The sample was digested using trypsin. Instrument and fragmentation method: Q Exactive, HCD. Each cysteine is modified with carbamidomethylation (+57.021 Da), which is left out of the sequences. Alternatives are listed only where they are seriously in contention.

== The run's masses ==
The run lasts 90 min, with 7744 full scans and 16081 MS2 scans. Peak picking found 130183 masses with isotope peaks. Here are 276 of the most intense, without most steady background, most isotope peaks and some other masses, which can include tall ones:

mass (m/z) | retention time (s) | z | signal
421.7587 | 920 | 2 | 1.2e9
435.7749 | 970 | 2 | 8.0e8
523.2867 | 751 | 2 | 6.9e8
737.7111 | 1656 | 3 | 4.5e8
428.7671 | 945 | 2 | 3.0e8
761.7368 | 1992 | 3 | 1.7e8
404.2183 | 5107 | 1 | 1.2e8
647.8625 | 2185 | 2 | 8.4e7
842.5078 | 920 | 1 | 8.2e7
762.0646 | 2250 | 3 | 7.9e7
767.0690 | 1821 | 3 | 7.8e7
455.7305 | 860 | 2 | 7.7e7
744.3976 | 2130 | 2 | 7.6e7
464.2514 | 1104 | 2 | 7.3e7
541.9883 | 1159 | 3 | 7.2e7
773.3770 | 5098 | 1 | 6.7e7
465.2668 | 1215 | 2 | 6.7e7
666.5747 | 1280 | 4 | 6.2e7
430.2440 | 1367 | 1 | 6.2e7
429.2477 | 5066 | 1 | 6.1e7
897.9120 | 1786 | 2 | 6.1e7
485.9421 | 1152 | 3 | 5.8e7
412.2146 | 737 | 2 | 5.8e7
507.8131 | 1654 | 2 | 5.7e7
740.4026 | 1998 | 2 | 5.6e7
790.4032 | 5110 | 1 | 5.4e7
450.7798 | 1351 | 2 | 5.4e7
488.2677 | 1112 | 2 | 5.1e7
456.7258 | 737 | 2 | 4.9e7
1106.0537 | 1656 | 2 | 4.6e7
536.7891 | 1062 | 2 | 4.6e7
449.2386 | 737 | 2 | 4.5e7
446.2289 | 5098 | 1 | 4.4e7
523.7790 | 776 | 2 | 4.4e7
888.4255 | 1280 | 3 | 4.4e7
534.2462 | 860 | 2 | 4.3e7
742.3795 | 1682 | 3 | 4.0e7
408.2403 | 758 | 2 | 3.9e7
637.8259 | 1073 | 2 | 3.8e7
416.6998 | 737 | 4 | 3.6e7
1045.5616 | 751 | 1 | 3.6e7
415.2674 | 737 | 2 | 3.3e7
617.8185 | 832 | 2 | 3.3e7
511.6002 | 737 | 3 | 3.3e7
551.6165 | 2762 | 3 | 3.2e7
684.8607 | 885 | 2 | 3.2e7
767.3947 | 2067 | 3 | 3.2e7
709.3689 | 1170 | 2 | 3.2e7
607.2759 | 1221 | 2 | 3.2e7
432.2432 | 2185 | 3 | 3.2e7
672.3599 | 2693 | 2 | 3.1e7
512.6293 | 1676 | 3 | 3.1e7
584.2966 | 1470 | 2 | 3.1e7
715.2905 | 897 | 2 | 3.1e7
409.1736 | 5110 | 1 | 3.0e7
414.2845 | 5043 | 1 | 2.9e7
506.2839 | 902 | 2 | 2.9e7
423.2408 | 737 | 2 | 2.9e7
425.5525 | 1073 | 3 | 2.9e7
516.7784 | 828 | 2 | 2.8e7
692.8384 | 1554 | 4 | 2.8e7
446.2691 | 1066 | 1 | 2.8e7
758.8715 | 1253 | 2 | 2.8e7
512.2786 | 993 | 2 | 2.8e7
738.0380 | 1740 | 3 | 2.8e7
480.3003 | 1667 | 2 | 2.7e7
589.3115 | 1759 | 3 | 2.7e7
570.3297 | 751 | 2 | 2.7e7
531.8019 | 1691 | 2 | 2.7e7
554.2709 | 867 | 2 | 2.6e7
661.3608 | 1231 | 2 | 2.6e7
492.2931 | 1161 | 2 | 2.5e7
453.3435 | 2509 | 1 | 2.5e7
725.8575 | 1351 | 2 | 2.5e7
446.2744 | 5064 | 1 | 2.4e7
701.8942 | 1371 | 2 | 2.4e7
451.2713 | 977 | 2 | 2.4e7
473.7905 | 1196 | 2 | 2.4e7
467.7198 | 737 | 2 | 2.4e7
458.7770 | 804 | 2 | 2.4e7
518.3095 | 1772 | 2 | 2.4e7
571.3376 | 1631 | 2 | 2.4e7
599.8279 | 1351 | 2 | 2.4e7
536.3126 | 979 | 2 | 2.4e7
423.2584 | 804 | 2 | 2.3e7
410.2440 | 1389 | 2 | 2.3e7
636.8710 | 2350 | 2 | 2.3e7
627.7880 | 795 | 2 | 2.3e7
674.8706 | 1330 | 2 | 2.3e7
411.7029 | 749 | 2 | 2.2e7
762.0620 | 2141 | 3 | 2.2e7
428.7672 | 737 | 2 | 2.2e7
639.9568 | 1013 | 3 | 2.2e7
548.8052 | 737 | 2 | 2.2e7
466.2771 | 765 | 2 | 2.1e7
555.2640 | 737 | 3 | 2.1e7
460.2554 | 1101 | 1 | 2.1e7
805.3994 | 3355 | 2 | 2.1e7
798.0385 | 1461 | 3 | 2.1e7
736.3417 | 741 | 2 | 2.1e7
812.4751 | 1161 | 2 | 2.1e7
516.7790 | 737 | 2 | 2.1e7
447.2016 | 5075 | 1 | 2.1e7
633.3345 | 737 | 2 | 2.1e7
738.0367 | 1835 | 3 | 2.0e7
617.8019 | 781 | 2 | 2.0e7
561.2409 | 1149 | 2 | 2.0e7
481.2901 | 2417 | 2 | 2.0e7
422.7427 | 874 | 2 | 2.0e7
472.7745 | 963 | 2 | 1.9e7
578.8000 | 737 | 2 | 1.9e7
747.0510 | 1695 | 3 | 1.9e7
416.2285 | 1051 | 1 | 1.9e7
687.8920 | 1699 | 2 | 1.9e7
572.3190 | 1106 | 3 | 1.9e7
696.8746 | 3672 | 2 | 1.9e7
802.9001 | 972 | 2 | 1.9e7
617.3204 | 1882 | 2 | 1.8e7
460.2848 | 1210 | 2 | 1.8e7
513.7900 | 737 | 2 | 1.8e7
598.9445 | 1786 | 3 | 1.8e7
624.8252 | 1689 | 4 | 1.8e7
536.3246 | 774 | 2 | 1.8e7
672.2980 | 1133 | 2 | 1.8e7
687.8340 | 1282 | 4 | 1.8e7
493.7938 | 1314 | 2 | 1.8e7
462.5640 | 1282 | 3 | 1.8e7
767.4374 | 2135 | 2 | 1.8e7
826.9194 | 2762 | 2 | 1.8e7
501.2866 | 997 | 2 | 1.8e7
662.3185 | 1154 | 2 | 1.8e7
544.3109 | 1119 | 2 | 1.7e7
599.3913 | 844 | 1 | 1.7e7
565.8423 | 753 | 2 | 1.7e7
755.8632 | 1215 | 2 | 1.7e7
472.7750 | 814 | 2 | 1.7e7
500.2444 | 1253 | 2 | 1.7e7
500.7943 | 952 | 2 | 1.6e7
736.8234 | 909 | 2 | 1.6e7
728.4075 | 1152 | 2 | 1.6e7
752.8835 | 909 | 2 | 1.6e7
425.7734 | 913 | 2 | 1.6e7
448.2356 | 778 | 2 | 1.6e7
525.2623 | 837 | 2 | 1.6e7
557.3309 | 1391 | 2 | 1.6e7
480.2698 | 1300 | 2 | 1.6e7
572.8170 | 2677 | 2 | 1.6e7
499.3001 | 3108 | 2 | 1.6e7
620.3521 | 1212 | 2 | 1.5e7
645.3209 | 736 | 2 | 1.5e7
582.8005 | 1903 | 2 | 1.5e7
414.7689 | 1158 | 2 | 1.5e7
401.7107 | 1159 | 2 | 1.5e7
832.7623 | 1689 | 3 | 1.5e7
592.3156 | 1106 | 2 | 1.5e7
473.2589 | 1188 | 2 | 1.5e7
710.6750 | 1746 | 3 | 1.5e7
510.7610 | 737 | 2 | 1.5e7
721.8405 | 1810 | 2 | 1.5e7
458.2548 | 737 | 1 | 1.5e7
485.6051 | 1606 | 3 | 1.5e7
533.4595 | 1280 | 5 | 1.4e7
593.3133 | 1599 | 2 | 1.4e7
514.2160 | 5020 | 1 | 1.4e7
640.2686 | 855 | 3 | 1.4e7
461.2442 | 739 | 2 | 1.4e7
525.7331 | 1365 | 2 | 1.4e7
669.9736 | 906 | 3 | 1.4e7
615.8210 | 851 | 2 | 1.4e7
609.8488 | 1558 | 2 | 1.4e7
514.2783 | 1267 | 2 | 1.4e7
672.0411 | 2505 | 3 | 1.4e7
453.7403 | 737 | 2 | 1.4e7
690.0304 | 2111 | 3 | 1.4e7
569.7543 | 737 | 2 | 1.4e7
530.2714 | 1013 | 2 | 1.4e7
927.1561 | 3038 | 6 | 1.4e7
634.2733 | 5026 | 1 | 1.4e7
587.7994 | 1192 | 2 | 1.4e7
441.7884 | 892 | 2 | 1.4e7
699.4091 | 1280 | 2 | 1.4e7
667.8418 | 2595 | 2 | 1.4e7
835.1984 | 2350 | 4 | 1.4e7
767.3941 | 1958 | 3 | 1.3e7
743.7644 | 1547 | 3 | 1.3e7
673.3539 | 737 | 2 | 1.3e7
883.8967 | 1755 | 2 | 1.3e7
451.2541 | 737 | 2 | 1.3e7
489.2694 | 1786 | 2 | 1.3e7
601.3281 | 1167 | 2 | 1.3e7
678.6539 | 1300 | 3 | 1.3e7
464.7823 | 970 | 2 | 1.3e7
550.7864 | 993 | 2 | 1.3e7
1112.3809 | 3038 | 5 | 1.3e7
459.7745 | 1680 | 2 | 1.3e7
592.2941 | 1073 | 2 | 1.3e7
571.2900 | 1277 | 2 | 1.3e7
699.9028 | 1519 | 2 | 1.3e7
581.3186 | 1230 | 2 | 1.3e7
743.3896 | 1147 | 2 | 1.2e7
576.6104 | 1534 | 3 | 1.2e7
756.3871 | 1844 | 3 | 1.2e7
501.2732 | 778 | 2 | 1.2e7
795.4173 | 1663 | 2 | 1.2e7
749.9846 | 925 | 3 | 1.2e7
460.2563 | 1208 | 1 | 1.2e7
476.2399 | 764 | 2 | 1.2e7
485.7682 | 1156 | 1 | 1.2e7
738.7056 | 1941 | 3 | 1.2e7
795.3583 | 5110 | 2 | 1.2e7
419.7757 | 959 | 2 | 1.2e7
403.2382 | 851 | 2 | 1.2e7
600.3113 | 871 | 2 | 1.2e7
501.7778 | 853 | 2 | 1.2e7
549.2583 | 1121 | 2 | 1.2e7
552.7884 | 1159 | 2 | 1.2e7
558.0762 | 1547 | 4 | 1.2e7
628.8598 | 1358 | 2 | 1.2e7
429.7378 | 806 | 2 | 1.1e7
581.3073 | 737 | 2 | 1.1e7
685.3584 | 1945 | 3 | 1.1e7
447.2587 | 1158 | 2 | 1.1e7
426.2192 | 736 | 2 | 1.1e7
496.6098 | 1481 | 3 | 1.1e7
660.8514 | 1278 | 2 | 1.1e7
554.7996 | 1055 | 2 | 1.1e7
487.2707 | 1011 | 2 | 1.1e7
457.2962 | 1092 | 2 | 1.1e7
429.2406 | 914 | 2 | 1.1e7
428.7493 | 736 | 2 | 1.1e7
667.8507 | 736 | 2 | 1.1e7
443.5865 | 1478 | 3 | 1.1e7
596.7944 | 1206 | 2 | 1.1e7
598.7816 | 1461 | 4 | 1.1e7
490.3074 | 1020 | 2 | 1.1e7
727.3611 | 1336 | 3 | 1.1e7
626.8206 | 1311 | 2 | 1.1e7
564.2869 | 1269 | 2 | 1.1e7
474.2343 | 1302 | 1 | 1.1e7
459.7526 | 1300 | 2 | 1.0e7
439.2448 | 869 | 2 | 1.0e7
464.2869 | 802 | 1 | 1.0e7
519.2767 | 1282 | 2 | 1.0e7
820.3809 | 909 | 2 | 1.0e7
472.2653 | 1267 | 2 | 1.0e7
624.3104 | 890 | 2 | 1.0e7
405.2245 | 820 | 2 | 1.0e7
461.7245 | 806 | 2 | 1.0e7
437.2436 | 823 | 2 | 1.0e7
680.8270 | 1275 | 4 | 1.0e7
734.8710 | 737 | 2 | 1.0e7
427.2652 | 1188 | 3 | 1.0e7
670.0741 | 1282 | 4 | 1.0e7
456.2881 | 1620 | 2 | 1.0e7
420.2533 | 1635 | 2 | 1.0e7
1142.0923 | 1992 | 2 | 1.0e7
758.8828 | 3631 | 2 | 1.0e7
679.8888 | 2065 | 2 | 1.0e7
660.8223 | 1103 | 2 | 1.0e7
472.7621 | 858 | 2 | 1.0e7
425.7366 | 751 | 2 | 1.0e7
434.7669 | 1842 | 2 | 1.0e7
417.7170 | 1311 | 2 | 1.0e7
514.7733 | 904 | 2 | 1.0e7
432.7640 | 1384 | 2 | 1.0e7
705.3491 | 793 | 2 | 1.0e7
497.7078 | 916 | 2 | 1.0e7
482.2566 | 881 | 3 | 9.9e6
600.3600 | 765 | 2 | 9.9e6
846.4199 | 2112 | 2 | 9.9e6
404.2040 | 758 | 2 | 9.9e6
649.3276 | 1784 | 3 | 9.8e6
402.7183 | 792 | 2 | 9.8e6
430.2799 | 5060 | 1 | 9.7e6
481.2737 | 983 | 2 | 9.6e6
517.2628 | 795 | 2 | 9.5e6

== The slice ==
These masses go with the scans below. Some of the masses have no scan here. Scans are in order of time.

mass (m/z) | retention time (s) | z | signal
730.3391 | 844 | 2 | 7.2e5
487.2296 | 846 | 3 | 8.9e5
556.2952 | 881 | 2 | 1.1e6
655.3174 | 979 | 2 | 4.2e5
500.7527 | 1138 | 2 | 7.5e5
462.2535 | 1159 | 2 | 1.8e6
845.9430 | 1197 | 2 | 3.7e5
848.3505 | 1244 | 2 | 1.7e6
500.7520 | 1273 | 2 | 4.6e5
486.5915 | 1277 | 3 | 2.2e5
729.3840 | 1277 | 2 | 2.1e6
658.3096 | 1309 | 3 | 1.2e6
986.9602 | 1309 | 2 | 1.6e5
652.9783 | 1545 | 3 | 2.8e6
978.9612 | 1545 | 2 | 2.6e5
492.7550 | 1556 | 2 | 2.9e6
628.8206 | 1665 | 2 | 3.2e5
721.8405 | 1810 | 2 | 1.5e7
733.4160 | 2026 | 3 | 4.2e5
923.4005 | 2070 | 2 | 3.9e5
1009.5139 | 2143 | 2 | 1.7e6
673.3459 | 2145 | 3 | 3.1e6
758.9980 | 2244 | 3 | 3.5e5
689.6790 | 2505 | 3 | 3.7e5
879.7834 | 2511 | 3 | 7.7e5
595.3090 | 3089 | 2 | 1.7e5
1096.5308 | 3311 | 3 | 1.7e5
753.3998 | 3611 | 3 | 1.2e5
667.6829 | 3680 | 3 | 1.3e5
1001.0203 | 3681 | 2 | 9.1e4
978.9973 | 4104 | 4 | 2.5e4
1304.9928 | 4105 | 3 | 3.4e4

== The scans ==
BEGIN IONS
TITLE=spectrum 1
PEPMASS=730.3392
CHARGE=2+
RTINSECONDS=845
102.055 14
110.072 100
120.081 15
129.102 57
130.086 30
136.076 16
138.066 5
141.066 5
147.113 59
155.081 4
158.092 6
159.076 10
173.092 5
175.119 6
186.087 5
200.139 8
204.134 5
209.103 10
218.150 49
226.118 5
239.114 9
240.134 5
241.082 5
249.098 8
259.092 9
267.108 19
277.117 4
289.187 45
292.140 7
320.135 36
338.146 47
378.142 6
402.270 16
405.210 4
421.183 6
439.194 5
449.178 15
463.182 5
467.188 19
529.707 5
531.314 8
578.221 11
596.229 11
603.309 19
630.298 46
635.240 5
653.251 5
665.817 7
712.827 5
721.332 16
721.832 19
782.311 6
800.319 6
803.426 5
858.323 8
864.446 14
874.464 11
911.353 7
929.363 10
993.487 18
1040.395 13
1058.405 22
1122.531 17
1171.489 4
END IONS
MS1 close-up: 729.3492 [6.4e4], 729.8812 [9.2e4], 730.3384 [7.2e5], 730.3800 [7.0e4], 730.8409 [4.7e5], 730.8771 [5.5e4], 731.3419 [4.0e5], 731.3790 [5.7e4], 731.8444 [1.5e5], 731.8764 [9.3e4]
Labelled peaks:
y1+ 147.113
y2+ 218.150
y3+ 289.187
y4+ 402.270
y5+ 531.314
y8+ 864.446
y9+ 993.487
y10+ 1122.531
y11++ 630.298
y12++ 665.817
b3+ 338.146
b4+ 467.188
b5+ 596.229
b6+ 653.251
b7+ 800.319
b8+ 929.363
b9+ 1058.405
b9++ 529.707
b10+ 1171.489
y1-H2O+ 129.102
y1-NH3+ 130.086
y2-H2O+ 200.139
b3-H2O+ 320.135
b4-H2O+ 449.178
b5-H2O+ 578.221
b6-H2O+ 635.240
b7-H2O+ 782.311
b8-H2O+ 911.353
b9-H2O+ 1040.395
a1+ 102.055
a2+ 173.092
a4+ 439.194
prec-H2O++ 721.332
prec-NH3++ 721.832
int. AH 209.103
int. HE-CO 239.114
int. EE-H2O 241.082
int. HE-H2O 249.098
int. EE 259.092
int. HE 267.108
int. FE 277.117
int. EEGF 463.182
imm(H) 110.072
imm(F) 120.081
Putative peptide: EAHEEGFEEIAAK
Certainty: 99%

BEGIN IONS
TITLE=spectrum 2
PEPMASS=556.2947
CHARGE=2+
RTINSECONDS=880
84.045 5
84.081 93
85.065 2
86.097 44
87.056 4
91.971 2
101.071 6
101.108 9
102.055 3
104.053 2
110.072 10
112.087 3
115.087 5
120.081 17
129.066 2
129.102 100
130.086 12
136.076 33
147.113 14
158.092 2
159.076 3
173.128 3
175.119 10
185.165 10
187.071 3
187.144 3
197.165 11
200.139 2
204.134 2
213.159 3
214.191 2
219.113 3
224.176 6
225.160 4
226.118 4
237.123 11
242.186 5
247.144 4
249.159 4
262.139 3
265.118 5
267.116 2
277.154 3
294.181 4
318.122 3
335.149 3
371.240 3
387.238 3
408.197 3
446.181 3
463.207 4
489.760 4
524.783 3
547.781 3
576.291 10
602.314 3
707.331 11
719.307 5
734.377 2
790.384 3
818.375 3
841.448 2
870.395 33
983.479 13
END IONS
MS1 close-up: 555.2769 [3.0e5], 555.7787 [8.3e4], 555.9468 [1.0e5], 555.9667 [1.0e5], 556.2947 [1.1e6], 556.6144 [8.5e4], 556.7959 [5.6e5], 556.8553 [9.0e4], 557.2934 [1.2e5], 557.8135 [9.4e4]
Labelled peaks:
y1+ 175.119
y2+ 335.149
y3+ 463.207
y4+ 576.291
y5+ 707.331
y6+ 870.395
y7+ 983.479
b2+ 242.186
y1-NH3+ 158.092
y2-NH3+ 318.122
y3-NH3+ 446.181
b2-H2O+ 224.176
b2-NH3+ 225.160
b3-H2O+ 387.238
a1+ 101.108
a2+ 214.191
prec-NH3++ 547.781
int. LYM 408.197
imm(Q-NH3) 84.045
imm(K-NH3) 84.081
imm(L/I) 86.097
imm(Q) 101.071
imm(M) 104.053
imm(R-NH3) 112.087
imm(Y) 136.076
Putative peptide: KLYMLQCR
Certainty: 99%

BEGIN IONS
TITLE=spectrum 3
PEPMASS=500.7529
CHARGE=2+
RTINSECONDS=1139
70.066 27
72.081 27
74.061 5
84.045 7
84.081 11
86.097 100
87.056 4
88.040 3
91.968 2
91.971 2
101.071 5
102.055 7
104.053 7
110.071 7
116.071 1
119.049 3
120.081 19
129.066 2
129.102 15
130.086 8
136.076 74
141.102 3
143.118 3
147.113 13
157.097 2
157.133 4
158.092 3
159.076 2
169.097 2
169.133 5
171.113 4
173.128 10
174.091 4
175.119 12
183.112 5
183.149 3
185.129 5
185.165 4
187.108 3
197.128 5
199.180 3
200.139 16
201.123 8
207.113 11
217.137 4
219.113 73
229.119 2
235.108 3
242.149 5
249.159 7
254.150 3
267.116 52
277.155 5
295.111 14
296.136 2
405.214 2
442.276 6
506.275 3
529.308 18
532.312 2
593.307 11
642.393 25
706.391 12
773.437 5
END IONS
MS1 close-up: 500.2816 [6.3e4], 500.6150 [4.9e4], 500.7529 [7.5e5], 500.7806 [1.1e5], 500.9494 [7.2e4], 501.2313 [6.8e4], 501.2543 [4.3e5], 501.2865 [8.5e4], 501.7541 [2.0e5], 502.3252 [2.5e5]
Labelled peaks:
y1+ 175.119
y4+ 506.275
y5+ 593.307
y6+ 706.391
b2+ 295.111
y1-NH3+ 158.092
y4-CH4SO+ 442.276
y5-CH4SO+ 529.308
y6-CH4SO+ 642.393
y7-CH4SO+ 773.437
a2+ 267.116
int. AI-CO 157.133
int. SA 159.076
int. LS-CO 173.128
int. LS-H2O 183.112
int. AI 185.129
int. LS 201.123
imm(L/I) 86.097
imm(M) 104.053
imm(Y) 136.076
Putative peptide: YMLSAIM[Oxidation]R
Certainty: 95%

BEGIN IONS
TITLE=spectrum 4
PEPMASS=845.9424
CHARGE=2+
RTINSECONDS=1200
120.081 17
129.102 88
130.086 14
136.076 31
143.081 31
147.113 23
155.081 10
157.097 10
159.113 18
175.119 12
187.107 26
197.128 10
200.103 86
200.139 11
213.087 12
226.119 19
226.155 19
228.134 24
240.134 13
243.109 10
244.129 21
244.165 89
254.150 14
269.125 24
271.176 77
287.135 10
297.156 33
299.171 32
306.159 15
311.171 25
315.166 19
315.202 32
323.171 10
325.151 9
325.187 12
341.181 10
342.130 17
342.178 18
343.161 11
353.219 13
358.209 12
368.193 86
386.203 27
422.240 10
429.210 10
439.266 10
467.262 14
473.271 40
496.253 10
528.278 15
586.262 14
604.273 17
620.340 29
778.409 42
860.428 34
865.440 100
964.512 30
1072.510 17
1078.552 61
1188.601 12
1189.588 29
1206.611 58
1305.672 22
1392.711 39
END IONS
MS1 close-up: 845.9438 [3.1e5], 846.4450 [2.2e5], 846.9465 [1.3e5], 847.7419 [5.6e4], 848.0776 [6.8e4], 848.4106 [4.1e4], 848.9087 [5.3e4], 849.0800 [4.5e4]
Labelled peaks:
y1+ 147.113
y2+ 244.165
y3+ 315.202
y5+ 473.271
y6+ 620.340
y8+ 778.409
y9+ 865.440
y10+ 964.512
y11+ 1078.552
y12+ 1206.611
y13+ 1305.672
y14+ 1392.711
b2+ 143.081
b3+ 200.103
b4+ 299.171
b5+ 386.203
y1-H2O+ 129.102
y1-NH3+ 130.086
y2-H2O+ 226.155
y12-H2O+ 1188.601
y12-NH3+ 1189.588
b5-H2O+ 368.193
b6-H2O+ 467.262
a4+ 271.176
a5+ 358.209
int. GV 157.097
int. VS-CO 159.113
int. VS 187.107
int. VQ-CO 200.139
int. GVS-H2O 226.119
int. VQ 228.134
int. QN 243.109
int. GVS 244.129
int. SVQ-H2O 297.156
int. SVQ 315.166
int. VQN 342.178
int. SVQN 429.210
imm(F) 120.081
Putative peptide: AAGVSVQNVSGTFGTAPK
Certainty: 99%

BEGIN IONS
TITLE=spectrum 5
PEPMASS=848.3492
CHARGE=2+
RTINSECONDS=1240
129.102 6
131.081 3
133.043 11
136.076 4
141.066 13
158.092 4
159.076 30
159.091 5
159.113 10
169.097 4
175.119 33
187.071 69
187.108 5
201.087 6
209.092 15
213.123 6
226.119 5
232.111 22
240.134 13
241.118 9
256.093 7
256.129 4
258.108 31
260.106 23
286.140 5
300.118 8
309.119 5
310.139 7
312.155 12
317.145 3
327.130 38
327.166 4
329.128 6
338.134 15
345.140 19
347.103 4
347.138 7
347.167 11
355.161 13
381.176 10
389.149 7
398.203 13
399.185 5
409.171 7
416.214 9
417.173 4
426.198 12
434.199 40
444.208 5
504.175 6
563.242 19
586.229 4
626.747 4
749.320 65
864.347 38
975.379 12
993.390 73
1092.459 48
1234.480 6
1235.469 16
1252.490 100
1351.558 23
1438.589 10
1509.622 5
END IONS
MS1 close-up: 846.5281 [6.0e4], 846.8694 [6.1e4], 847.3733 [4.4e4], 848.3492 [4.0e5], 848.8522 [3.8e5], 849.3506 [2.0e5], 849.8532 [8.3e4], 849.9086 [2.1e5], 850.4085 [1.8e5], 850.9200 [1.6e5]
Labelled peaks:
y1+ 175.119
y3+ 347.167
y4+ 434.199
y5+ 563.242
y6+ 749.320
y7+ 864.347
y8+ 993.390
y9+ 1092.459
y10+ 1252.490
y10++ 626.747
y11+ 1351.558
y12+ 1438.589
y13+ 1509.622
b2+ 187.071
b3+ 258.108
b4+ 345.140
b5+ 444.208
y1-NH3+ 158.092
y4-NH3+ 417.173
y8-H2O+ 975.379
y10-H2O+ 1234.480
y10-NH3+ 1235.469
b4-H2O+ 327.130
b5-H2O+ 426.198
b6-H2O+ 586.229
a2+ 159.076
a4+ 317.145
a5+ 416.214
int. SV-CO 159.113
int. SV-H2O 169.097
int. SV 187.108
int. EA 201.087
int. VC-CO 232.111
int. VC 260.106
int. SVC-H2O 329.128
int. SVC 347.138
int. CVE 389.149
int. CVED 504.175
imm(C(cam)) 133.043
imm(W) 159.091
Putative peptide: GEASVCVEDWESGDR
Certainty: 99%

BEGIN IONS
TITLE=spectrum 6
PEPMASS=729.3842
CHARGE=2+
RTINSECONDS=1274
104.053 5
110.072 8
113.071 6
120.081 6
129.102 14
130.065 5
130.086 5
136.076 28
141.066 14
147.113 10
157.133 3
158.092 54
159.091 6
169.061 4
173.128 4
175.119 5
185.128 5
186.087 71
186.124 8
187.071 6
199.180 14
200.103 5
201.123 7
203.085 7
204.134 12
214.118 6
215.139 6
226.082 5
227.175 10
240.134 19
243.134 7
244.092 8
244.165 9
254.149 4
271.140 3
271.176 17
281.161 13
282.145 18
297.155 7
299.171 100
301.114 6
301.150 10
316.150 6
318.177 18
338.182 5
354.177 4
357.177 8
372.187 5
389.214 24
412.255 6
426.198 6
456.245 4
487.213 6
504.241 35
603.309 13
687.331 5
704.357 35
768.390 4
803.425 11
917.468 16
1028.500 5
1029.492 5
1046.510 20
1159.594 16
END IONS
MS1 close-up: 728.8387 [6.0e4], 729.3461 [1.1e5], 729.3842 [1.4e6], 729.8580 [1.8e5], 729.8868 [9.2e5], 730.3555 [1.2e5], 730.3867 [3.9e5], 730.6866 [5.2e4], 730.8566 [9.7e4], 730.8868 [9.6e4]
Labelled peaks:
y1+ 147.113
y2+ 204.134
y3+ 318.177
y4+ 389.214
y5+ 504.241
y6+ 603.309
y7+ 704.357
y8+ 803.425
y9+ 917.468
y10+ 1046.510
y11+ 1159.594
b2+ 186.087
b3+ 299.171
b4+ 412.255
y1-H2O+ 129.102
y1-NH3+ 130.086
y2-H2O+ 186.124
y3-NH3+ 301.150
y4-NH3+ 372.187
y5-NH3+ 487.213
y7-NH3+ 687.331
y10-H2O+ 1028.500
y10-NH3+ 1029.492
b2-NH3+ 169.061
b3-H2O+ 281.161
b3-NH3+ 282.145
a2+ 158.092
a3+ 271.176
int. AL-CO 157.133
int. VT-CO 173.128
int. AL 185.128
int. DA 187.071
int. LL-CO 199.180
int. VT 201.123
int. NV 214.118
int. LE-CO 215.139
int. EN-H2O 226.082
int. LL 227.175
int. LE 243.134
int. EN 244.092
int. DAN 301.114
int. TVD 316.150
int. LEN 357.177
int. LENV 456.245
Putative peptide: NALLENVTVDANGK
Certainty: 99%

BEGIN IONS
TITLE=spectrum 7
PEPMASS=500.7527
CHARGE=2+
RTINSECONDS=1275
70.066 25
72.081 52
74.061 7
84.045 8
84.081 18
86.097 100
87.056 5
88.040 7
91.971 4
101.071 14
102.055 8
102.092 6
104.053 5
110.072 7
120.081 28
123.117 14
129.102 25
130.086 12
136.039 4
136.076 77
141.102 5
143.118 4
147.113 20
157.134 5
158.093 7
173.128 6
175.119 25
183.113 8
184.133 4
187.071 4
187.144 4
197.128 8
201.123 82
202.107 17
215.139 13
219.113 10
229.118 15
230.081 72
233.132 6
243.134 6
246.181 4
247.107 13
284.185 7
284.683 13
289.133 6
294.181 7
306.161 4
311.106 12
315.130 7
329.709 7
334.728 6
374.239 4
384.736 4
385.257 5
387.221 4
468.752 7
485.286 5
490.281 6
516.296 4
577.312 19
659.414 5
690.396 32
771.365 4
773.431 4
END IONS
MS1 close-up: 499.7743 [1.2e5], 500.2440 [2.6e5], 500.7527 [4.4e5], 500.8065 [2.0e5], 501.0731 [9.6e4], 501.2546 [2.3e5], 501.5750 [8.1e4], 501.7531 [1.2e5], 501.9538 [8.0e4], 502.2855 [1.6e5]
Labelled peaks:
y1+ 175.119
y2+ 306.161
y4+ 490.281
y5+ 577.312
y6+ 690.396
b2+ 311.106
y1-NH3+ 158.093
y2-NH3+ 289.133
y7-CH4SO+ 773.431
b2-CH4SO+ 247.107
prec-CH4SO++ 468.752
imm(L/I) 86.097
imm(M) 104.053
imm(Y) 136.076
Putative peptide: YM[Oxidation]LSAIMR
Certainty: 98%

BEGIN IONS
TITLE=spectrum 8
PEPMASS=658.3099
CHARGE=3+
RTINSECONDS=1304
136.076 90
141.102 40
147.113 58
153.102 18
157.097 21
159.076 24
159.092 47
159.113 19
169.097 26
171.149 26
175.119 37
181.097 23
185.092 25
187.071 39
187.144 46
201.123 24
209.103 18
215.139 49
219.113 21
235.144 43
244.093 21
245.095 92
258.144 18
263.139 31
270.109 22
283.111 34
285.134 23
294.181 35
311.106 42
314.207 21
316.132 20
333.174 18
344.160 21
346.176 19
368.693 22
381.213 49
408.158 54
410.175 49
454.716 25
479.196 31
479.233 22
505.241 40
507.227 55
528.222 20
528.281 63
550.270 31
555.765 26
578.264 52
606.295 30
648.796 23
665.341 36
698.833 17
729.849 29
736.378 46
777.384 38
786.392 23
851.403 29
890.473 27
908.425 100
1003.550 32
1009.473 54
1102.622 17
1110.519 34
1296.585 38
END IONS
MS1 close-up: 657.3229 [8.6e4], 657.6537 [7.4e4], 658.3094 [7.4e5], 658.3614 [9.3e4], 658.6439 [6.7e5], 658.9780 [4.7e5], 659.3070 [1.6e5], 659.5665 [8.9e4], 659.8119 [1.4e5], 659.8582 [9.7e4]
Labelled peaks:
y1+ 147.113
y2+ 294.181
y3+ 381.213
y4+ 528.281
y5+ 665.341
y5++ 333.174
y6+ 736.378
y6++ 368.693
y7+ 851.403
y8+ 908.425
y8++ 454.716
y9+ 1009.473
y9++ 505.241
y10+ 1110.519
y10++ 555.765
y12+ 1296.585
y12++ 648.796
b2+ 169.097
b3+ 316.132
b4+ 479.196
b5+ 578.264
a2+ 141.102
a5+ 550.270
int. VG 157.097
int. TG 159.076
int. GE 187.071
int. AH 209.103
int. YV-CO 235.144
int. GDA 244.093
int. PM[Oxidation] 245.095
int. YV 263.139
int. M[Oxidation]Y-CO 283.111
int. HF 285.134
int. M[Oxidation]Y 311.106
int. PM[Oxidation]Y 408.158
int. M[Oxidation]YV 410.175
int. PM[Oxidation]YV 507.227
int. PM[Oxidation]YVV 606.295
imm(Y) 136.076
Putative peptide: APM[Oxidation]YVVGETTGDAHFSFK
Certainty: 99%

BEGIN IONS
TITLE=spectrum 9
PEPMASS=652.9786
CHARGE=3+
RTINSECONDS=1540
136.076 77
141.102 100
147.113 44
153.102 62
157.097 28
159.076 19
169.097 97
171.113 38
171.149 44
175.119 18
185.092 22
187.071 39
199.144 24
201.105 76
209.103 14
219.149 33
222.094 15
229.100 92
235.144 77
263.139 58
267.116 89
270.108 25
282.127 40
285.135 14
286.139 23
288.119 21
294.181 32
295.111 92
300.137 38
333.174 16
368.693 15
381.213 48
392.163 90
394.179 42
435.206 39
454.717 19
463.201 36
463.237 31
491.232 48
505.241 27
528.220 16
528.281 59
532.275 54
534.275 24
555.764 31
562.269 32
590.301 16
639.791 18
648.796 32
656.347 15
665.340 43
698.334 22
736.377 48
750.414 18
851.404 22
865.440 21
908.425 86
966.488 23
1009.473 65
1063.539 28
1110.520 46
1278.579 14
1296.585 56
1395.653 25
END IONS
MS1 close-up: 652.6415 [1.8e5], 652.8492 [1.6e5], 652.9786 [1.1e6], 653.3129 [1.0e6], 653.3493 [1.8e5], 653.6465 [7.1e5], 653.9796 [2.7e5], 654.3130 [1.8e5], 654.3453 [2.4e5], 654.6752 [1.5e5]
Against scan 8, this peptide measures about 15.99 Da lighter. Recurring here: that scan's y8+, y8++, y9+, y9++, y10+, y10++, y12+ and y12++. Moved by the same mass: scan 8's b3+ to 300.137, b4+ to 463.201, b5+ to 562.269.
Labelled peaks:
y1+ 147.113
y2+ 294.181
y3+ 381.213
y4+ 528.281
y5+ 665.340
y5++ 333.174
y6+ 736.377
y6++ 368.693
y7+ 851.404
y8+ 908.425
y8++ 454.717
y9+ 1009.473
y9++ 505.241
y10+ 1110.520
y10++ 555.764
y12+ 1296.585
y12++ 648.796
y13+ 1395.653
y13++ 698.334
b2+ 169.097
b3+ 300.137
b4+ 463.201
b5+ 562.269
y12-H2O+ 1278.579
y12-H2O++ 639.791
b3-H2O+ 282.127
a2+ 141.102
a4+ 435.206
a5+ 534.275
int. VG 157.097
int. TG 159.076
int. VV-CO 171.149
int. GE 187.071
int. VV 199.144
int. PM-CO 201.105
int. AH 209.103
int. PM 229.100
int. YV-CO 235.144
int. YV 263.139
int. MY-CO 267.116
int. GET-H2O 270.108
int. HF 285.135
int. VGE 286.139
int. GET 288.119
int. MY 295.111
int. PMY 392.163
int. MYV 394.179
int. PMYV 491.232
int. PMYVV 590.301
imm(Y) 136.076
Putative peptide: APMYVVGETTGDAHFSFK
Certainty: 99%

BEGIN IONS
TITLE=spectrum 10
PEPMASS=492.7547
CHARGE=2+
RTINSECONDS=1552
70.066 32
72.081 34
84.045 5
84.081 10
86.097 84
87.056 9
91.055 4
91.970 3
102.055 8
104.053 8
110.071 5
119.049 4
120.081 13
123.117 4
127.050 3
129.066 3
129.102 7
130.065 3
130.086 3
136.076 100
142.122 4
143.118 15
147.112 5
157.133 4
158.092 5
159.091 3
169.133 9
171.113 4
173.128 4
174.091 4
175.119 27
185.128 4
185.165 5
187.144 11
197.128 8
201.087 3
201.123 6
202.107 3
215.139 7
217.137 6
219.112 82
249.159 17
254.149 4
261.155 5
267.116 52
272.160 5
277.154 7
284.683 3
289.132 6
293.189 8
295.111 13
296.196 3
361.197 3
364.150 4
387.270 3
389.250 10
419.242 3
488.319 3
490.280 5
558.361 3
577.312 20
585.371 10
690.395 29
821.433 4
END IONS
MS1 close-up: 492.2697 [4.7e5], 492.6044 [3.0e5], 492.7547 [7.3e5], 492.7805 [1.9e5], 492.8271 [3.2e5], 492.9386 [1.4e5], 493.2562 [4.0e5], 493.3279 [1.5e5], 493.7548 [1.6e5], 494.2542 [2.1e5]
Compared with scan 7, this peptide measures about 16.00 Da lighter. The peaks in common include scan 7's y1+, y4+, y5+ and y6+. Moved by the same mass: scan 7's b2+ to 295.111.
Labelled peaks:
y1+ 175.119
y3+ 419.242
y4+ 490.280
y5+ 577.312
y6+ 690.395
y7+ 821.433
b2+ 295.111
y1-NH3+ 158.092
y2-NH3+ 289.132
a2+ 267.116
int. AI-CO 157.133
int. LS-CO 173.128
int. AI 185.128
int. LS 201.123
int. LSA-H2O 254.149
int. LSA 272.160
imm(L/I) 86.097
imm(M) 104.053
imm(Y) 136.076
Putative peptide: YMLSAIMR
Certainty: 99%

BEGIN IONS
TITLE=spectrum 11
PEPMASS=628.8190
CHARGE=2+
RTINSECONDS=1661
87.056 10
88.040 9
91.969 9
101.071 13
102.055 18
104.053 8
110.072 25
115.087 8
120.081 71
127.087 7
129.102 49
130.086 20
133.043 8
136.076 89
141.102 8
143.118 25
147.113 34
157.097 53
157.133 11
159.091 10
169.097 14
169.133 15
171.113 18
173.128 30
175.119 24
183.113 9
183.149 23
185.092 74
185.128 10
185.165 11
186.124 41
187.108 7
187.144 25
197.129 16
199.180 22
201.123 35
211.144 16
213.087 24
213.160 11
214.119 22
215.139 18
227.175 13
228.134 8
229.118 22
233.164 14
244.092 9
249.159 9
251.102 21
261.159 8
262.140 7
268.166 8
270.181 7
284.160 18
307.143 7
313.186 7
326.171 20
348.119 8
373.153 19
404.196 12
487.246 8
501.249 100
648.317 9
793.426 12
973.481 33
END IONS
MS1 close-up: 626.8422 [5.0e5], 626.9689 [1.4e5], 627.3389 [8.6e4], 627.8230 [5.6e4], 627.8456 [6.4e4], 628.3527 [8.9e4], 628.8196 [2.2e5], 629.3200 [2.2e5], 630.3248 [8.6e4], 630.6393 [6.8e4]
Labelled peaks:
y1+ 147.113
y2+ 307.143
y3+ 404.196
y4+ 501.249
y5+ 648.317
y8+ 973.481
y8++ 487.246
b2+ 185.092
b3+ 284.160
y1-H2O+ 129.102
y1-NH3+ 130.086
a2+ 157.097
int. PDL 326.171
imm(D) 88.040
imm(F) 120.081
imm(C(cam)) 133.043
Putative peptide: SPVPDLFPPCK
Certainty: 90%

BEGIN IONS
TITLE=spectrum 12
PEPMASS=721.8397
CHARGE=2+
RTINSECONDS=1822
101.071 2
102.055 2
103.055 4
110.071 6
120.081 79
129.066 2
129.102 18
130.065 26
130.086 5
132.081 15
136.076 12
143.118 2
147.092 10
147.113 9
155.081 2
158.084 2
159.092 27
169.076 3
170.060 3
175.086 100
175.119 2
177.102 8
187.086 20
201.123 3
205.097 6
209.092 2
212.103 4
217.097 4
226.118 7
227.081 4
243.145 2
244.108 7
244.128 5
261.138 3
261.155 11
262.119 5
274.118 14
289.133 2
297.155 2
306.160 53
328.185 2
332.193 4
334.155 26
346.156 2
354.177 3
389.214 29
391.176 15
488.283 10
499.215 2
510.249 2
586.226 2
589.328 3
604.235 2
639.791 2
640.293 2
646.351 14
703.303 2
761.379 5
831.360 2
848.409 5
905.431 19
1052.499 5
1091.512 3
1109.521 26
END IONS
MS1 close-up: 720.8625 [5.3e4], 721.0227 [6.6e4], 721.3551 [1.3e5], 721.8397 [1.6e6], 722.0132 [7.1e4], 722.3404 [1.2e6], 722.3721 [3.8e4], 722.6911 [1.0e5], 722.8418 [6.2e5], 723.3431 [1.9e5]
Labelled peaks:
y1+ 147.113
y2+ 261.155
y3+ 332.193
y4+ 389.214
y5+ 488.283
y6+ 589.328
y7+ 646.351
y8+ 761.379
y9+ 848.409
y10+ 905.431
y11+ 1052.499
y12+ 1109.521
b2+ 334.155
b3+ 391.176
y1-H2O+ 129.102
y1-NH3+ 130.086
y2-H2O+ 243.145
y2-NH3+ 244.128
y12-H2O+ 1091.512
y13-NH3++ 639.791
a2+ 306.160
int. GA-CO 101.071
int. GA 129.066
int. GF-CO 177.102
int. TV 201.123
int. GF 205.097
int. WG 244.108
int. GFG 262.119
imm(F) 120.081
imm(W) 159.092
y13-NH3++ iso1 640.293
Putative peptide: FWGFGSDGTVGANK
Certainty: 99%

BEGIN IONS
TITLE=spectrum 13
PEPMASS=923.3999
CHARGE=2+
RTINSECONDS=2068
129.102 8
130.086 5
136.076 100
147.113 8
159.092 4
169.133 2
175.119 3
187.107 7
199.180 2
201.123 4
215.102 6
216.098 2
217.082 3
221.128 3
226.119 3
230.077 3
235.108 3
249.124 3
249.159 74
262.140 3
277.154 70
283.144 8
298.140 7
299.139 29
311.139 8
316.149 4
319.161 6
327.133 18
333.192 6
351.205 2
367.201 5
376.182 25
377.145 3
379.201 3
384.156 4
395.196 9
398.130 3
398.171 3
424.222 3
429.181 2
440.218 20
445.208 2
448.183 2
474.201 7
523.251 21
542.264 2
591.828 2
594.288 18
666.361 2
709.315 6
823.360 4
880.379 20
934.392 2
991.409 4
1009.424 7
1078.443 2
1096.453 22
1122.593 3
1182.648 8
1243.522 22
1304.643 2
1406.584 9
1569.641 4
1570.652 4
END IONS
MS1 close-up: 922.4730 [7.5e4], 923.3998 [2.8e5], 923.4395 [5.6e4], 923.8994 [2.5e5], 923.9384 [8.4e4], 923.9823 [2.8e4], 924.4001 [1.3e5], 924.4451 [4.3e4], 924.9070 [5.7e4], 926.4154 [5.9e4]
Labelled peaks:
y1+ 147.113
y2+ 262.140
y3+ 319.161
y4+ 376.182
y5+ 523.251
y6+ 594.288
y7+ 709.315
y8+ 823.360
y9+ 880.379
y10+ 1009.424
y11+ 1096.453
y12+ 1243.522
y13+ 1406.584
y14+ 1569.641
b2+ 277.154
b3+ 440.218
y1-H2O+ 129.102
y1-NH3+ 130.086
y10-H2O+ 991.409
y11-H2O+ 1078.443
a2+ 249.159
int. SE 217.082
int. ND 230.077
int. FS 235.108
int. YF-CO 283.144
int. YY-CO 299.139
int. YF 311.139
int. YY 327.133
int. FGGD 377.145
int. YFS 398.171
int. NDAF 448.183
int. YYF 474.201
imm(Y) 136.076
y14+ iso1 1570.652
Putative peptide: YLYYFSEGNDAFGGDK
Certainty: 99%

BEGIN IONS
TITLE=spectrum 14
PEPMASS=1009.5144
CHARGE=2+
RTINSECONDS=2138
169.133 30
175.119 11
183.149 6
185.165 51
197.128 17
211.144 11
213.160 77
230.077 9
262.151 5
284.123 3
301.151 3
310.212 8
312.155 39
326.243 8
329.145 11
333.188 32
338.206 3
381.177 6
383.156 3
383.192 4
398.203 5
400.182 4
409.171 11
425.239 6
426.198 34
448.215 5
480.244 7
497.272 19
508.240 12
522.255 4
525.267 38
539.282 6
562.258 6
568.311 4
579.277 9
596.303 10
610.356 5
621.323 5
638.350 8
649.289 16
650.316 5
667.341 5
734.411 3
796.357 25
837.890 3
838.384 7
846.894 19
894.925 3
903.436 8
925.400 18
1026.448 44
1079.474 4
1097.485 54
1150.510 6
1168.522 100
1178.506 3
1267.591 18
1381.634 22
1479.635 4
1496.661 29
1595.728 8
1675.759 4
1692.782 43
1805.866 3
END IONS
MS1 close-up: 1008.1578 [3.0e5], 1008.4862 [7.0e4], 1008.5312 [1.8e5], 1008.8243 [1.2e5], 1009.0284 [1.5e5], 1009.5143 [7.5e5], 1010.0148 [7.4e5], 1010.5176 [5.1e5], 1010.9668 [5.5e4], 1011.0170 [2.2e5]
Labelled peaks:
y1+ 175.119
y2+ 262.151
y3+ 333.188
y4+ 448.215
y5+ 562.258
y6+ 649.289
y7+ 796.357
y8+ 925.400
y9+ 1026.448
y10+ 1097.485
y11+ 1168.522
y12+ 1267.591
y13+ 1381.634
y14+ 1496.661
y15+ 1595.728
y16+ 1692.782
y16++ 846.894
y17+ 1805.866
y17++ 903.436
b2+ 213.160
b3+ 326.243
y10-H2O+ 1079.474
y11-H2O+ 1150.510
y14-NH3+ 1479.635
y16-NH3+ 1675.759
y16-H2O++ 837.890
y16-NH3++ 838.384
y17-NH3++ 894.925
b7-NH3+ 734.411
a2+ 185.165
int. PV-CO 169.133
int. LP-CO 183.149
int. PV 197.128
int. LP 211.144
int. DN 230.077
int. VLP 310.212
int. PVD 312.155
int. VDN 329.145
int. DNVA 400.182
int. LPVD 425.239
int. PVDN 426.198
int. PVDNV 525.267
int. PVDNVA 596.303
Putative peptide: IVLPVDNVAATEFSNDASR
Certainty: 99%

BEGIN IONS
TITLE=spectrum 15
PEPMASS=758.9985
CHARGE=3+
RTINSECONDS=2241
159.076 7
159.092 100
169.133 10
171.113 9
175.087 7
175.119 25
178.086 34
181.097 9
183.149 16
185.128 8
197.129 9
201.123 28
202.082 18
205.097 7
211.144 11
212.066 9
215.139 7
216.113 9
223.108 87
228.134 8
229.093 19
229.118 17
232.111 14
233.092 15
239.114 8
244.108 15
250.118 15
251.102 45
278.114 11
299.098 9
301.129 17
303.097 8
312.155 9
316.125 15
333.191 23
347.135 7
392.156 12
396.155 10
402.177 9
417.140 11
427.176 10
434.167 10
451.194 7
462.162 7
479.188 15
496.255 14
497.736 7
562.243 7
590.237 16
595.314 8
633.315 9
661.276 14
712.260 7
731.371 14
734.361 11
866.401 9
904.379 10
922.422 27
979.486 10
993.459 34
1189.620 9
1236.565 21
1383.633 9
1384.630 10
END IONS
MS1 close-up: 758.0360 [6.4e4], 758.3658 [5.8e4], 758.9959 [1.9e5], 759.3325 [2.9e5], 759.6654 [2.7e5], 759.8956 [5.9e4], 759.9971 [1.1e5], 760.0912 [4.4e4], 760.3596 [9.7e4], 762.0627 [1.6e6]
Labelled peaks:
y2+ 333.191
y3+ 496.255
y4+ 633.315
y5+ 734.361
y7+ 922.422
y8+ 993.459
y10+ 1236.565
y11+ 1383.633
b2+ 251.102
b2-H2O+ 233.092
b3-H2O+ 396.155
b6-NH3+ 712.260
a2+ 223.108
int. SN 202.082
int. FG 205.097
int. GW-CO 216.113
int. NN 229.093
int. TH 239.114
int. GW 244.108
int. NY-CO 250.118
int. NY 278.114
int. HY 301.129
int. SNN 316.125
int. NNY 392.156
int. THY 402.177
int. GMTH 427.176
int. YSNN 479.188
imm(W) 159.092
y11+ iso1 1384.630
Putative peptide: YSYSNNYFGWAGMTHYWK
Certainty: 99%

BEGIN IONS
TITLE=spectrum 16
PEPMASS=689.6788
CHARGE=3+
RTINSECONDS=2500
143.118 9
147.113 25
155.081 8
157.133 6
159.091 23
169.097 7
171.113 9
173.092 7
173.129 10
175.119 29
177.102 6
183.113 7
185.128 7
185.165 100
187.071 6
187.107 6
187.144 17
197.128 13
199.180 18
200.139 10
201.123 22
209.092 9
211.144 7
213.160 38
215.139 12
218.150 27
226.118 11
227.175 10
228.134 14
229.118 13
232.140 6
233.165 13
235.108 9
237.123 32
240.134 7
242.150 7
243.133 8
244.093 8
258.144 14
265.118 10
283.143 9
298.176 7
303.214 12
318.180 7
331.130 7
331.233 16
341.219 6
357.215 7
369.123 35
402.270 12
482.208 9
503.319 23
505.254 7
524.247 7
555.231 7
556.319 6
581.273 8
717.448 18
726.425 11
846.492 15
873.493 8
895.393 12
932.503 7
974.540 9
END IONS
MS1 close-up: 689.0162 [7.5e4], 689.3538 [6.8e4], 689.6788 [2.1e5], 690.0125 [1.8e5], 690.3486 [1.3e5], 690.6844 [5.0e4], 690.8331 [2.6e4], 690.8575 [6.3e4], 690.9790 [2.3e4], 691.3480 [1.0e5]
Labelled peaks: nothing assigned
Putative peptide: none found

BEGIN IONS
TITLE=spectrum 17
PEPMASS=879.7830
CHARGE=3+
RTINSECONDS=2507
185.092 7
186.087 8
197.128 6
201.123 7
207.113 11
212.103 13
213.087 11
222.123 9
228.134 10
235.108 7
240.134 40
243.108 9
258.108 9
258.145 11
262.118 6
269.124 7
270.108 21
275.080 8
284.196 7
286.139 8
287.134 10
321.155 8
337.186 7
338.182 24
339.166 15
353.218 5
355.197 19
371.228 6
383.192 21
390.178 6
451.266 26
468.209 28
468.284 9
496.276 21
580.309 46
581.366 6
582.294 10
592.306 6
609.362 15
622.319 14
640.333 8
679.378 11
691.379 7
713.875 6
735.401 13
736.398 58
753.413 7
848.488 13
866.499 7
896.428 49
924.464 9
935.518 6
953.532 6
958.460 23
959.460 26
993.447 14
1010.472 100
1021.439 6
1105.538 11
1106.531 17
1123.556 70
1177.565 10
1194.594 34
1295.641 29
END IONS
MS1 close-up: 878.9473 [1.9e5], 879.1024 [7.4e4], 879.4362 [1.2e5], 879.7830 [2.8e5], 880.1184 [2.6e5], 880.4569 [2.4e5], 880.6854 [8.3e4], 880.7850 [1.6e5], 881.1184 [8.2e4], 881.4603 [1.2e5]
Labelled peaks:
y2+ 338.182
y3+ 451.266
y4+ 580.309
y5+ 679.378
y6+ 736.398
y7+ 896.428
y8+ 1010.472
y9+ 1123.556
y10+ 1194.594
y11+ 1295.641
b2+ 258.145
b3+ 355.197
b6+ 640.333
b7+ 753.413
b8+ 866.499
b9+ 953.532
y2-NH3+ 321.155
y8-NH3+ 993.447
y9-H2O+ 1105.538
y9-NH3+ 1106.531
y10-NH3+ 1177.565
b2-H2O+ 240.134
b3-H2O+ 337.186
b6-H2O+ 622.319
b7-H2O+ 735.401
b8-H2O+ 848.488
b9-H2O+ 935.518
int. PD-CO 185.092
int. GQ 186.087
int. LS 201.123
int. SF-CO 207.113
int. PD 213.087
int. LN 228.134
int. SF 235.108
int. GGQ 243.108
int. FGG 262.118
int. GQT-H2O 269.124
int. PDG 270.108
int. NC 275.080
int. GIL 284.196
int. DGI 286.139
int. GQT 287.134
int. PDGI 383.192
int. FGGQ 390.178
int. PDGIL 496.276
int. PDGILL 609.362
Putative peptide: EKPDGILLSFGGQTALNCGVELYR
Certainty: 99%

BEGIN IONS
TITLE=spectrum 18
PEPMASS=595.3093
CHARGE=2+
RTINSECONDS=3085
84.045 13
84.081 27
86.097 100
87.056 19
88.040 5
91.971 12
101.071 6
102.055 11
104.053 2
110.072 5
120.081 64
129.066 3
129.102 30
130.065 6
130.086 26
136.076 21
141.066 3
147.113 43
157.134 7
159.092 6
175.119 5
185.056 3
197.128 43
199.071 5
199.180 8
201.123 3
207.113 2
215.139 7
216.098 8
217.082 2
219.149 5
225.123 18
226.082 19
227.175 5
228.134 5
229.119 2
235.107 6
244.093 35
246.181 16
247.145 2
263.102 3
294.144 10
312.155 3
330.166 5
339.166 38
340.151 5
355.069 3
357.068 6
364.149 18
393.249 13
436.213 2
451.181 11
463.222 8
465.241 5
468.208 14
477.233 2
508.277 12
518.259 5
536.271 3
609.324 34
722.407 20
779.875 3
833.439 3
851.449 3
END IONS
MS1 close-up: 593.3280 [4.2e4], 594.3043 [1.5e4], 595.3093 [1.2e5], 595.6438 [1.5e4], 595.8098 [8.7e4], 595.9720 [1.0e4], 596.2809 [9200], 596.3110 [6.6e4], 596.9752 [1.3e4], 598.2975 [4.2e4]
Labelled peaks:
y1+ 147.113
y2+ 246.181
y3+ 393.249
y4+ 508.277
y5+ 609.324
y6+ 722.407
y7+ 851.449
b2+ 225.123
b3+ 339.166
b4+ 468.208
y1-H2O+ 129.102
y1-NH3+ 130.086
y7-H2O+ 833.439
b2-H2O+ 207.113
b4-NH3+ 451.181
a1+ 84.045
a2+ 197.128
int. TD-H2O 199.071
int. LT 215.139
int. NE-CO 216.098
int. TD 217.082
int. FV-CO 219.149
int. NE-H2O 226.082
int. LN 228.134
int. DF-CO 235.107
int. NE 244.093
int. FV 247.145
int. DF 263.102
int. LTD-H2O 312.155
int. LTD 330.166
int. TDF 364.149
int. TDFV 463.222
int. LTDF 477.233
imm(K-NH3) 84.081
imm(L/I) 86.097
imm(N) 87.056
imm(D) 88.040
imm(Q) 101.071
imm(E) 102.055
imm(F) 120.081
Putative peptide: [Gln->pyro-Glu]-QLNELTDFVK
Certainty: 99%

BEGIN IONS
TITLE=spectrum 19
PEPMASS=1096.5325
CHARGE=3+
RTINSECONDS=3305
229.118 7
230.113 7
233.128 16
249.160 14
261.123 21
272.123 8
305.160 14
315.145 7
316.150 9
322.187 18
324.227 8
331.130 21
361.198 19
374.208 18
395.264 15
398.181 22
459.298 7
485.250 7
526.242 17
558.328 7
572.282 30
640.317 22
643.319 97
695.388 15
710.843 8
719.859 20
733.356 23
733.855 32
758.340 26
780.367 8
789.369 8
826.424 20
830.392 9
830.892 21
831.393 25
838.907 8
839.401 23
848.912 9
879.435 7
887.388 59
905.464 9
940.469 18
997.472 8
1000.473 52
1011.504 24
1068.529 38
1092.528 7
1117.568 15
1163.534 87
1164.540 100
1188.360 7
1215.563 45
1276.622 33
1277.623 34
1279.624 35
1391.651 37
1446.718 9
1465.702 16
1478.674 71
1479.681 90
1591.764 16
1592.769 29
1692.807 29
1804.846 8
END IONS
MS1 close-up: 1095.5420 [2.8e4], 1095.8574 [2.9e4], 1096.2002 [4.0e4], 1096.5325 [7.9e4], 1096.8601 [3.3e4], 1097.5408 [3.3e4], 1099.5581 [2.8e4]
Labelled peaks:
y2+ 322.187
y3+ 485.250
y4+ 572.282
y5+ 643.319
y6+ 758.340
y7+ 887.388
y8+ 1000.473
y9+ 1163.534
y10+ 1276.622
y11+ 1391.651
y12+ 1478.674
y13+ 1591.764
y14+ 1692.807
b2+ 261.123
b3+ 374.208
b5+ 558.328
b6+ 695.388
b7+ 826.424
b8+ 940.469
b9+ 1011.504
b10+ 1068.529
b12+ 1279.624
b12++ 640.317
b13+ 1465.702
b13++ 733.356
y2-NH3+ 305.160
y20-H2O++ 1164.540
b15-H2O++ 838.907
b15-NH3++ 839.401
a2+ 233.128
int. DI 229.118
int. QT 230.113
int. WQ 315.145
int. ISD 316.150
int. PLL 324.227
int. PLLA 395.264
int. PNW 398.181
int. PNWQ 526.242
b13++ iso1 733.855
y10+ iso1 1277.623
y12+ iso1 1479.681
y13+ iso1 1592.769
Putative peptide: YPLLAHMNAGPNWQTISDIYIEDASYFR as its M+2 isotope
Certainty: 99%

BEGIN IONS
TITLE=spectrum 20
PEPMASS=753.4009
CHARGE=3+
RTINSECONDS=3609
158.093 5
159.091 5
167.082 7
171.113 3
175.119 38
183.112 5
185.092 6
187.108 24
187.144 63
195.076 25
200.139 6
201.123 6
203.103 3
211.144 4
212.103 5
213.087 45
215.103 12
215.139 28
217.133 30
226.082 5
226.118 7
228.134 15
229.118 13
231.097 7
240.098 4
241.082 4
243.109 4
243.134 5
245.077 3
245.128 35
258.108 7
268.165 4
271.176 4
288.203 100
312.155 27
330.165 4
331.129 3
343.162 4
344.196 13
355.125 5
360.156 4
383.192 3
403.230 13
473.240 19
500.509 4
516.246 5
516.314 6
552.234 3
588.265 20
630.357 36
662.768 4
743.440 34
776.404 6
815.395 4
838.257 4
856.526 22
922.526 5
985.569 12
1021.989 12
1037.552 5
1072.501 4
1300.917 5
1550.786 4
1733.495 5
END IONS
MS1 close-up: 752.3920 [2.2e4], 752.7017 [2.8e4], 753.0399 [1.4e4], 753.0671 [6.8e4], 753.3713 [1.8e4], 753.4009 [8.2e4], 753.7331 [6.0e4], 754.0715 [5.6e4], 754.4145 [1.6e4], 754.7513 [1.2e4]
Labelled peaks:
y1+ 175.119
y2+ 288.203
y3+ 403.230
y4+ 516.314
y5+ 630.357
y6+ 743.440
y7+ 856.526
y8+ 985.569
b2+ 231.097
b3+ 330.165
y1-NH3+ 158.093
y2-NH3+ 271.176
b2-H2O+ 213.087
b3-H2O+ 312.155
a2+ 203.103
int. TV-H2O 183.112
int. LN-CO 200.139
int. TV 201.123
int. EI-CO 215.139
int. PF-CO 217.133
int. LN 228.134
int. VE 229.118
int. QE-H2O 240.098
int. NQ 243.109
int. EI 243.134
int. ED 245.077
int. PF 245.128
int. QE 258.108
int. DLN 343.162
int. VPF 344.196
int. PFVE 473.240
int. PFVED 588.265
Putative peptide: ETVPFVEDLNQEILNIDLR as its M+1 isotope
Certainty: 95%

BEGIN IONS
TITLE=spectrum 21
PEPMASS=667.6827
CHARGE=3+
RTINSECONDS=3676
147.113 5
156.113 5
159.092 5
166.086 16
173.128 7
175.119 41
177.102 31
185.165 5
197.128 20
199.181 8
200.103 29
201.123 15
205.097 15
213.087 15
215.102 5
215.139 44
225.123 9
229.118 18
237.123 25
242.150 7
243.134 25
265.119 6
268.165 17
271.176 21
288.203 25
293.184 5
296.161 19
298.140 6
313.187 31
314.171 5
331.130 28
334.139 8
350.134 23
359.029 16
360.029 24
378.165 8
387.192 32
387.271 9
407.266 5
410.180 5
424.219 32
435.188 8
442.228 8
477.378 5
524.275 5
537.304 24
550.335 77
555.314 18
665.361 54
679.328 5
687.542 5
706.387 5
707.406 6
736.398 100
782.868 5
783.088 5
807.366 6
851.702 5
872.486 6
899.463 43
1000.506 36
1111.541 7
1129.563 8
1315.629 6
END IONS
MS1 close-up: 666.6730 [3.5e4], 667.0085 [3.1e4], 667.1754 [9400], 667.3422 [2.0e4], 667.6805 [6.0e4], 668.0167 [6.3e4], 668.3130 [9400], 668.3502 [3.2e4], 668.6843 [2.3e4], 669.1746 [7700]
Labelled peaks:
y1+ 175.119
y2+ 288.203
y3+ 387.271
y4+ 550.335
y5+ 665.361
y6+ 736.398
y7+ 899.463
y8+ 1000.506
b2+ 243.134
b3+ 314.171
b4+ 442.228
b5+ 555.314
b8+ 872.486
y2-NH3+ 271.176
y9-H2O+ 1111.541
y11-H2O+ 1315.629
b2-H2O+ 225.123
b3-H2O+ 296.161
b4-H2O+ 424.219
b5-H2O+ 537.304
b7-H2O+ 707.406
a2+ 215.139
int. GF-CO 177.102
int. AQ 200.103
int. GF 205.097
int. TY-CO 237.123
int. QL 242.150
int. TY 265.119
int. LAQ 313.187
int. GFE 334.139
int. YAD 350.134
int. FET 378.165
int. GFET 435.188
Putative peptide: ELAQLLGFETYADYVLR
Certainty: 99%

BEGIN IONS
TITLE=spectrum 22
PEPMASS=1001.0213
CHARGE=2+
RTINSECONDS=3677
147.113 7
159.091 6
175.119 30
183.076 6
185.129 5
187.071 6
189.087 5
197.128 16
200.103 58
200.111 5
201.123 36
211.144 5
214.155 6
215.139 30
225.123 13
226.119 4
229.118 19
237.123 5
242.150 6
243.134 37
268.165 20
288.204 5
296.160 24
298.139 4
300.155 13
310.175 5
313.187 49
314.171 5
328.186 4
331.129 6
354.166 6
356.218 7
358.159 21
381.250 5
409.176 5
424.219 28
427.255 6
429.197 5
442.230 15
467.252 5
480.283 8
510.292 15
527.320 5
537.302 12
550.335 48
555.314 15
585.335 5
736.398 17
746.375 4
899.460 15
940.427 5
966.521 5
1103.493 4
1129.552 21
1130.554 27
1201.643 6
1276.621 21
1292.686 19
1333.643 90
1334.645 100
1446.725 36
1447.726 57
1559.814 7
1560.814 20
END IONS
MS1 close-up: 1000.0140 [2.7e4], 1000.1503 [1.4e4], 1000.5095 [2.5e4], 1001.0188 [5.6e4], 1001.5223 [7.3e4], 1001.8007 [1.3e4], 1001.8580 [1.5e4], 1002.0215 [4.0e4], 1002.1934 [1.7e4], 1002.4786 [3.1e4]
Same neutral mass as scan 21, at another charge and at about the same time. Recurring here: that scan's b3+, b4+, b5+, y1+, y2+, y4+, y6+ and y7+.
Labelled peaks:
y1+ 175.119
y2+ 288.204
y4+ 550.335
y6+ 736.398
y7+ 899.460
y9+ 1129.552
y10+ 1276.621
y11+ 1333.643
y12+ 1446.725
y13+ 1559.814
b2+ 243.134
b3+ 314.171
b4+ 442.230
b5+ 555.314
b2-H2O+ 225.123
b3-H2O+ 296.160
b4-H2O+ 424.219
b5-H2O+ 537.302
a2+ 215.139
a5+ 527.320
int. LA 185.129
int. AD 187.071
int. AQ 200.103
int. QL-CO 214.155
int. QL 242.150
int. LAQ 313.187
y9+ iso1 1130.554
y11+ iso1 1334.645
y12+ iso1 1447.726
Putative peptide: ELAQLLGFETYADYVLR
Certainty: 99%

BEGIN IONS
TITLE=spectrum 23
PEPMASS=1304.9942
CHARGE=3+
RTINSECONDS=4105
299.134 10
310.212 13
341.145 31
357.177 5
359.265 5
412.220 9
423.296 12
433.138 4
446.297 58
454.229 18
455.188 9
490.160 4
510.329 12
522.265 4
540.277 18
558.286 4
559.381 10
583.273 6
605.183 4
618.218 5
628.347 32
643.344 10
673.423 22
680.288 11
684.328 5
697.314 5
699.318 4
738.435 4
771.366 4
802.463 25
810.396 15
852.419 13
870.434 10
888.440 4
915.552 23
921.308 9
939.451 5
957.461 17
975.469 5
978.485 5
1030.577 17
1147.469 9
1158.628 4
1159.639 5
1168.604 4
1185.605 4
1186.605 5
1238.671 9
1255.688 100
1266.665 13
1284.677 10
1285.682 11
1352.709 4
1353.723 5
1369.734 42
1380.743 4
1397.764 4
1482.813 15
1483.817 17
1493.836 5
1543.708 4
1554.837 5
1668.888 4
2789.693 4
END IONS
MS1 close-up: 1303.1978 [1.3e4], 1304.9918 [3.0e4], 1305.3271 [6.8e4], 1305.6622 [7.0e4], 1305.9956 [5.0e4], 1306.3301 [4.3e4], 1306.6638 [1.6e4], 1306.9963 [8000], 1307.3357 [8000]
Labelled peaks:
y3+ 359.265
y4+ 446.297
y5+ 559.381
y6+ 673.423
y7+ 802.463
y8+ 915.552
y9+ 1030.577
y10+ 1158.628
y11+ 1255.688
y11++ 628.347
y12+ 1369.734
y13+ 1482.813
b7+ 558.286
b11+ 888.440
b12+ 975.469
b14+ 1185.605
b15+ 1284.677
b16+ 1397.764
y11-NH3+ 1238.671
y12-NH3+ 1352.709
b4-H2O+ 299.134
b5-H2O+ 412.220
b7-H2O+ 540.277
b9-H2O+ 684.328
b10-H2O+ 771.366
b11-H2O+ 870.434
b12-H2O+ 957.461
b15-H2O+ 1266.665
int. PLV 310.212
int. PQD 341.145
int. QDI 357.177
int. PLVL 423.296
int. DGME 433.138
int. PQDI 454.229
int. NPQD 455.188
int. PQDIE 583.273
int. PQDIEN 697.314
y10+ iso1 1159.639
b14+ iso1 1186.605
b15+ iso1 1285.682
y12-NH3+ iso1 1353.723
y13+ iso1 1483.817
Putative peptide: GTGTIGAGSSVSPLVLIDGMEGDMNALNPQDIENISVLK
Certainty: 90%

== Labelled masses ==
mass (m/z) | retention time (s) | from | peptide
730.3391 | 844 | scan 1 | EAHEEGFEEIAAK
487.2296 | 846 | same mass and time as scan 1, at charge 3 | EAHEEGFEEIAAK
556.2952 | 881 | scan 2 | KLYMLQCR
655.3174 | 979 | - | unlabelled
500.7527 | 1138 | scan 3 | YMLSAIM[Oxidation]R
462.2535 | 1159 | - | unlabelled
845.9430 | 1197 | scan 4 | AAGVSVQNVSGTFGTAPK
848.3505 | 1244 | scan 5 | GEASVCVEDWESGDR
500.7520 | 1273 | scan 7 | YM[Oxidation]LSAIMR
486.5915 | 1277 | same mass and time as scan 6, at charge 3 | NALLENVTVDANGK
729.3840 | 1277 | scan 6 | NALLENVTVDANGK
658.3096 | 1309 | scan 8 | APM[Oxidation]YVVGETTGDAHFSFK
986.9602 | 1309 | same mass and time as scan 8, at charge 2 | APM[Oxidation]YVVGETTGDAHFSFK
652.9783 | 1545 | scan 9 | APMYVVGETTGDAHFSFK
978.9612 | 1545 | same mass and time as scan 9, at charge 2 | APMYVVGETTGDAHFSFK
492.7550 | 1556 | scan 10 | YMLSAIMR
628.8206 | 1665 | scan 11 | SPVPDLFPPCK
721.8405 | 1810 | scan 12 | FWGFGSDGTVGANK
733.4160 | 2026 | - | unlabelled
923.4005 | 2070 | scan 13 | YLYYFSEGNDAFGGDK
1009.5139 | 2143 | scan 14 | IVLPVDNVAATEFSNDASR
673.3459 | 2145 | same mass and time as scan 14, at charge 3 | IVLPVDNVAATEFSNDASR
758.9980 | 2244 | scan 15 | YSYSNNYFGWAGMTHYWK
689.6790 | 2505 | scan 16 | unlabelled
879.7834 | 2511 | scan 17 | EKPDGILLSFGGQTALNCGVELYR
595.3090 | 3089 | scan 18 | [Gln->pyro-Glu]-QLNELTDFVK
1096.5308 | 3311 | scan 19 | YPLLAHMNAGPNWQTISDIYIEDASYFR as its M+2 isotope
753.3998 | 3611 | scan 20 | ETVPFVEDLNQEILNIDLR as its M+1 isotope
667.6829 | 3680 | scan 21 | ELAQLLGFETYADYVLR
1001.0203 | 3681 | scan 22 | ELAQLLGFETYADYVLR
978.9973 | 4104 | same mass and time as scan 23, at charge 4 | GTGTIGAGSSVSPLVLIDGMEGDMNALNPQDIENISVLK
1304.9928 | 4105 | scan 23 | GTGTIGAGSSVSPLVLIDGMEGDMNALNPQDIENISVLK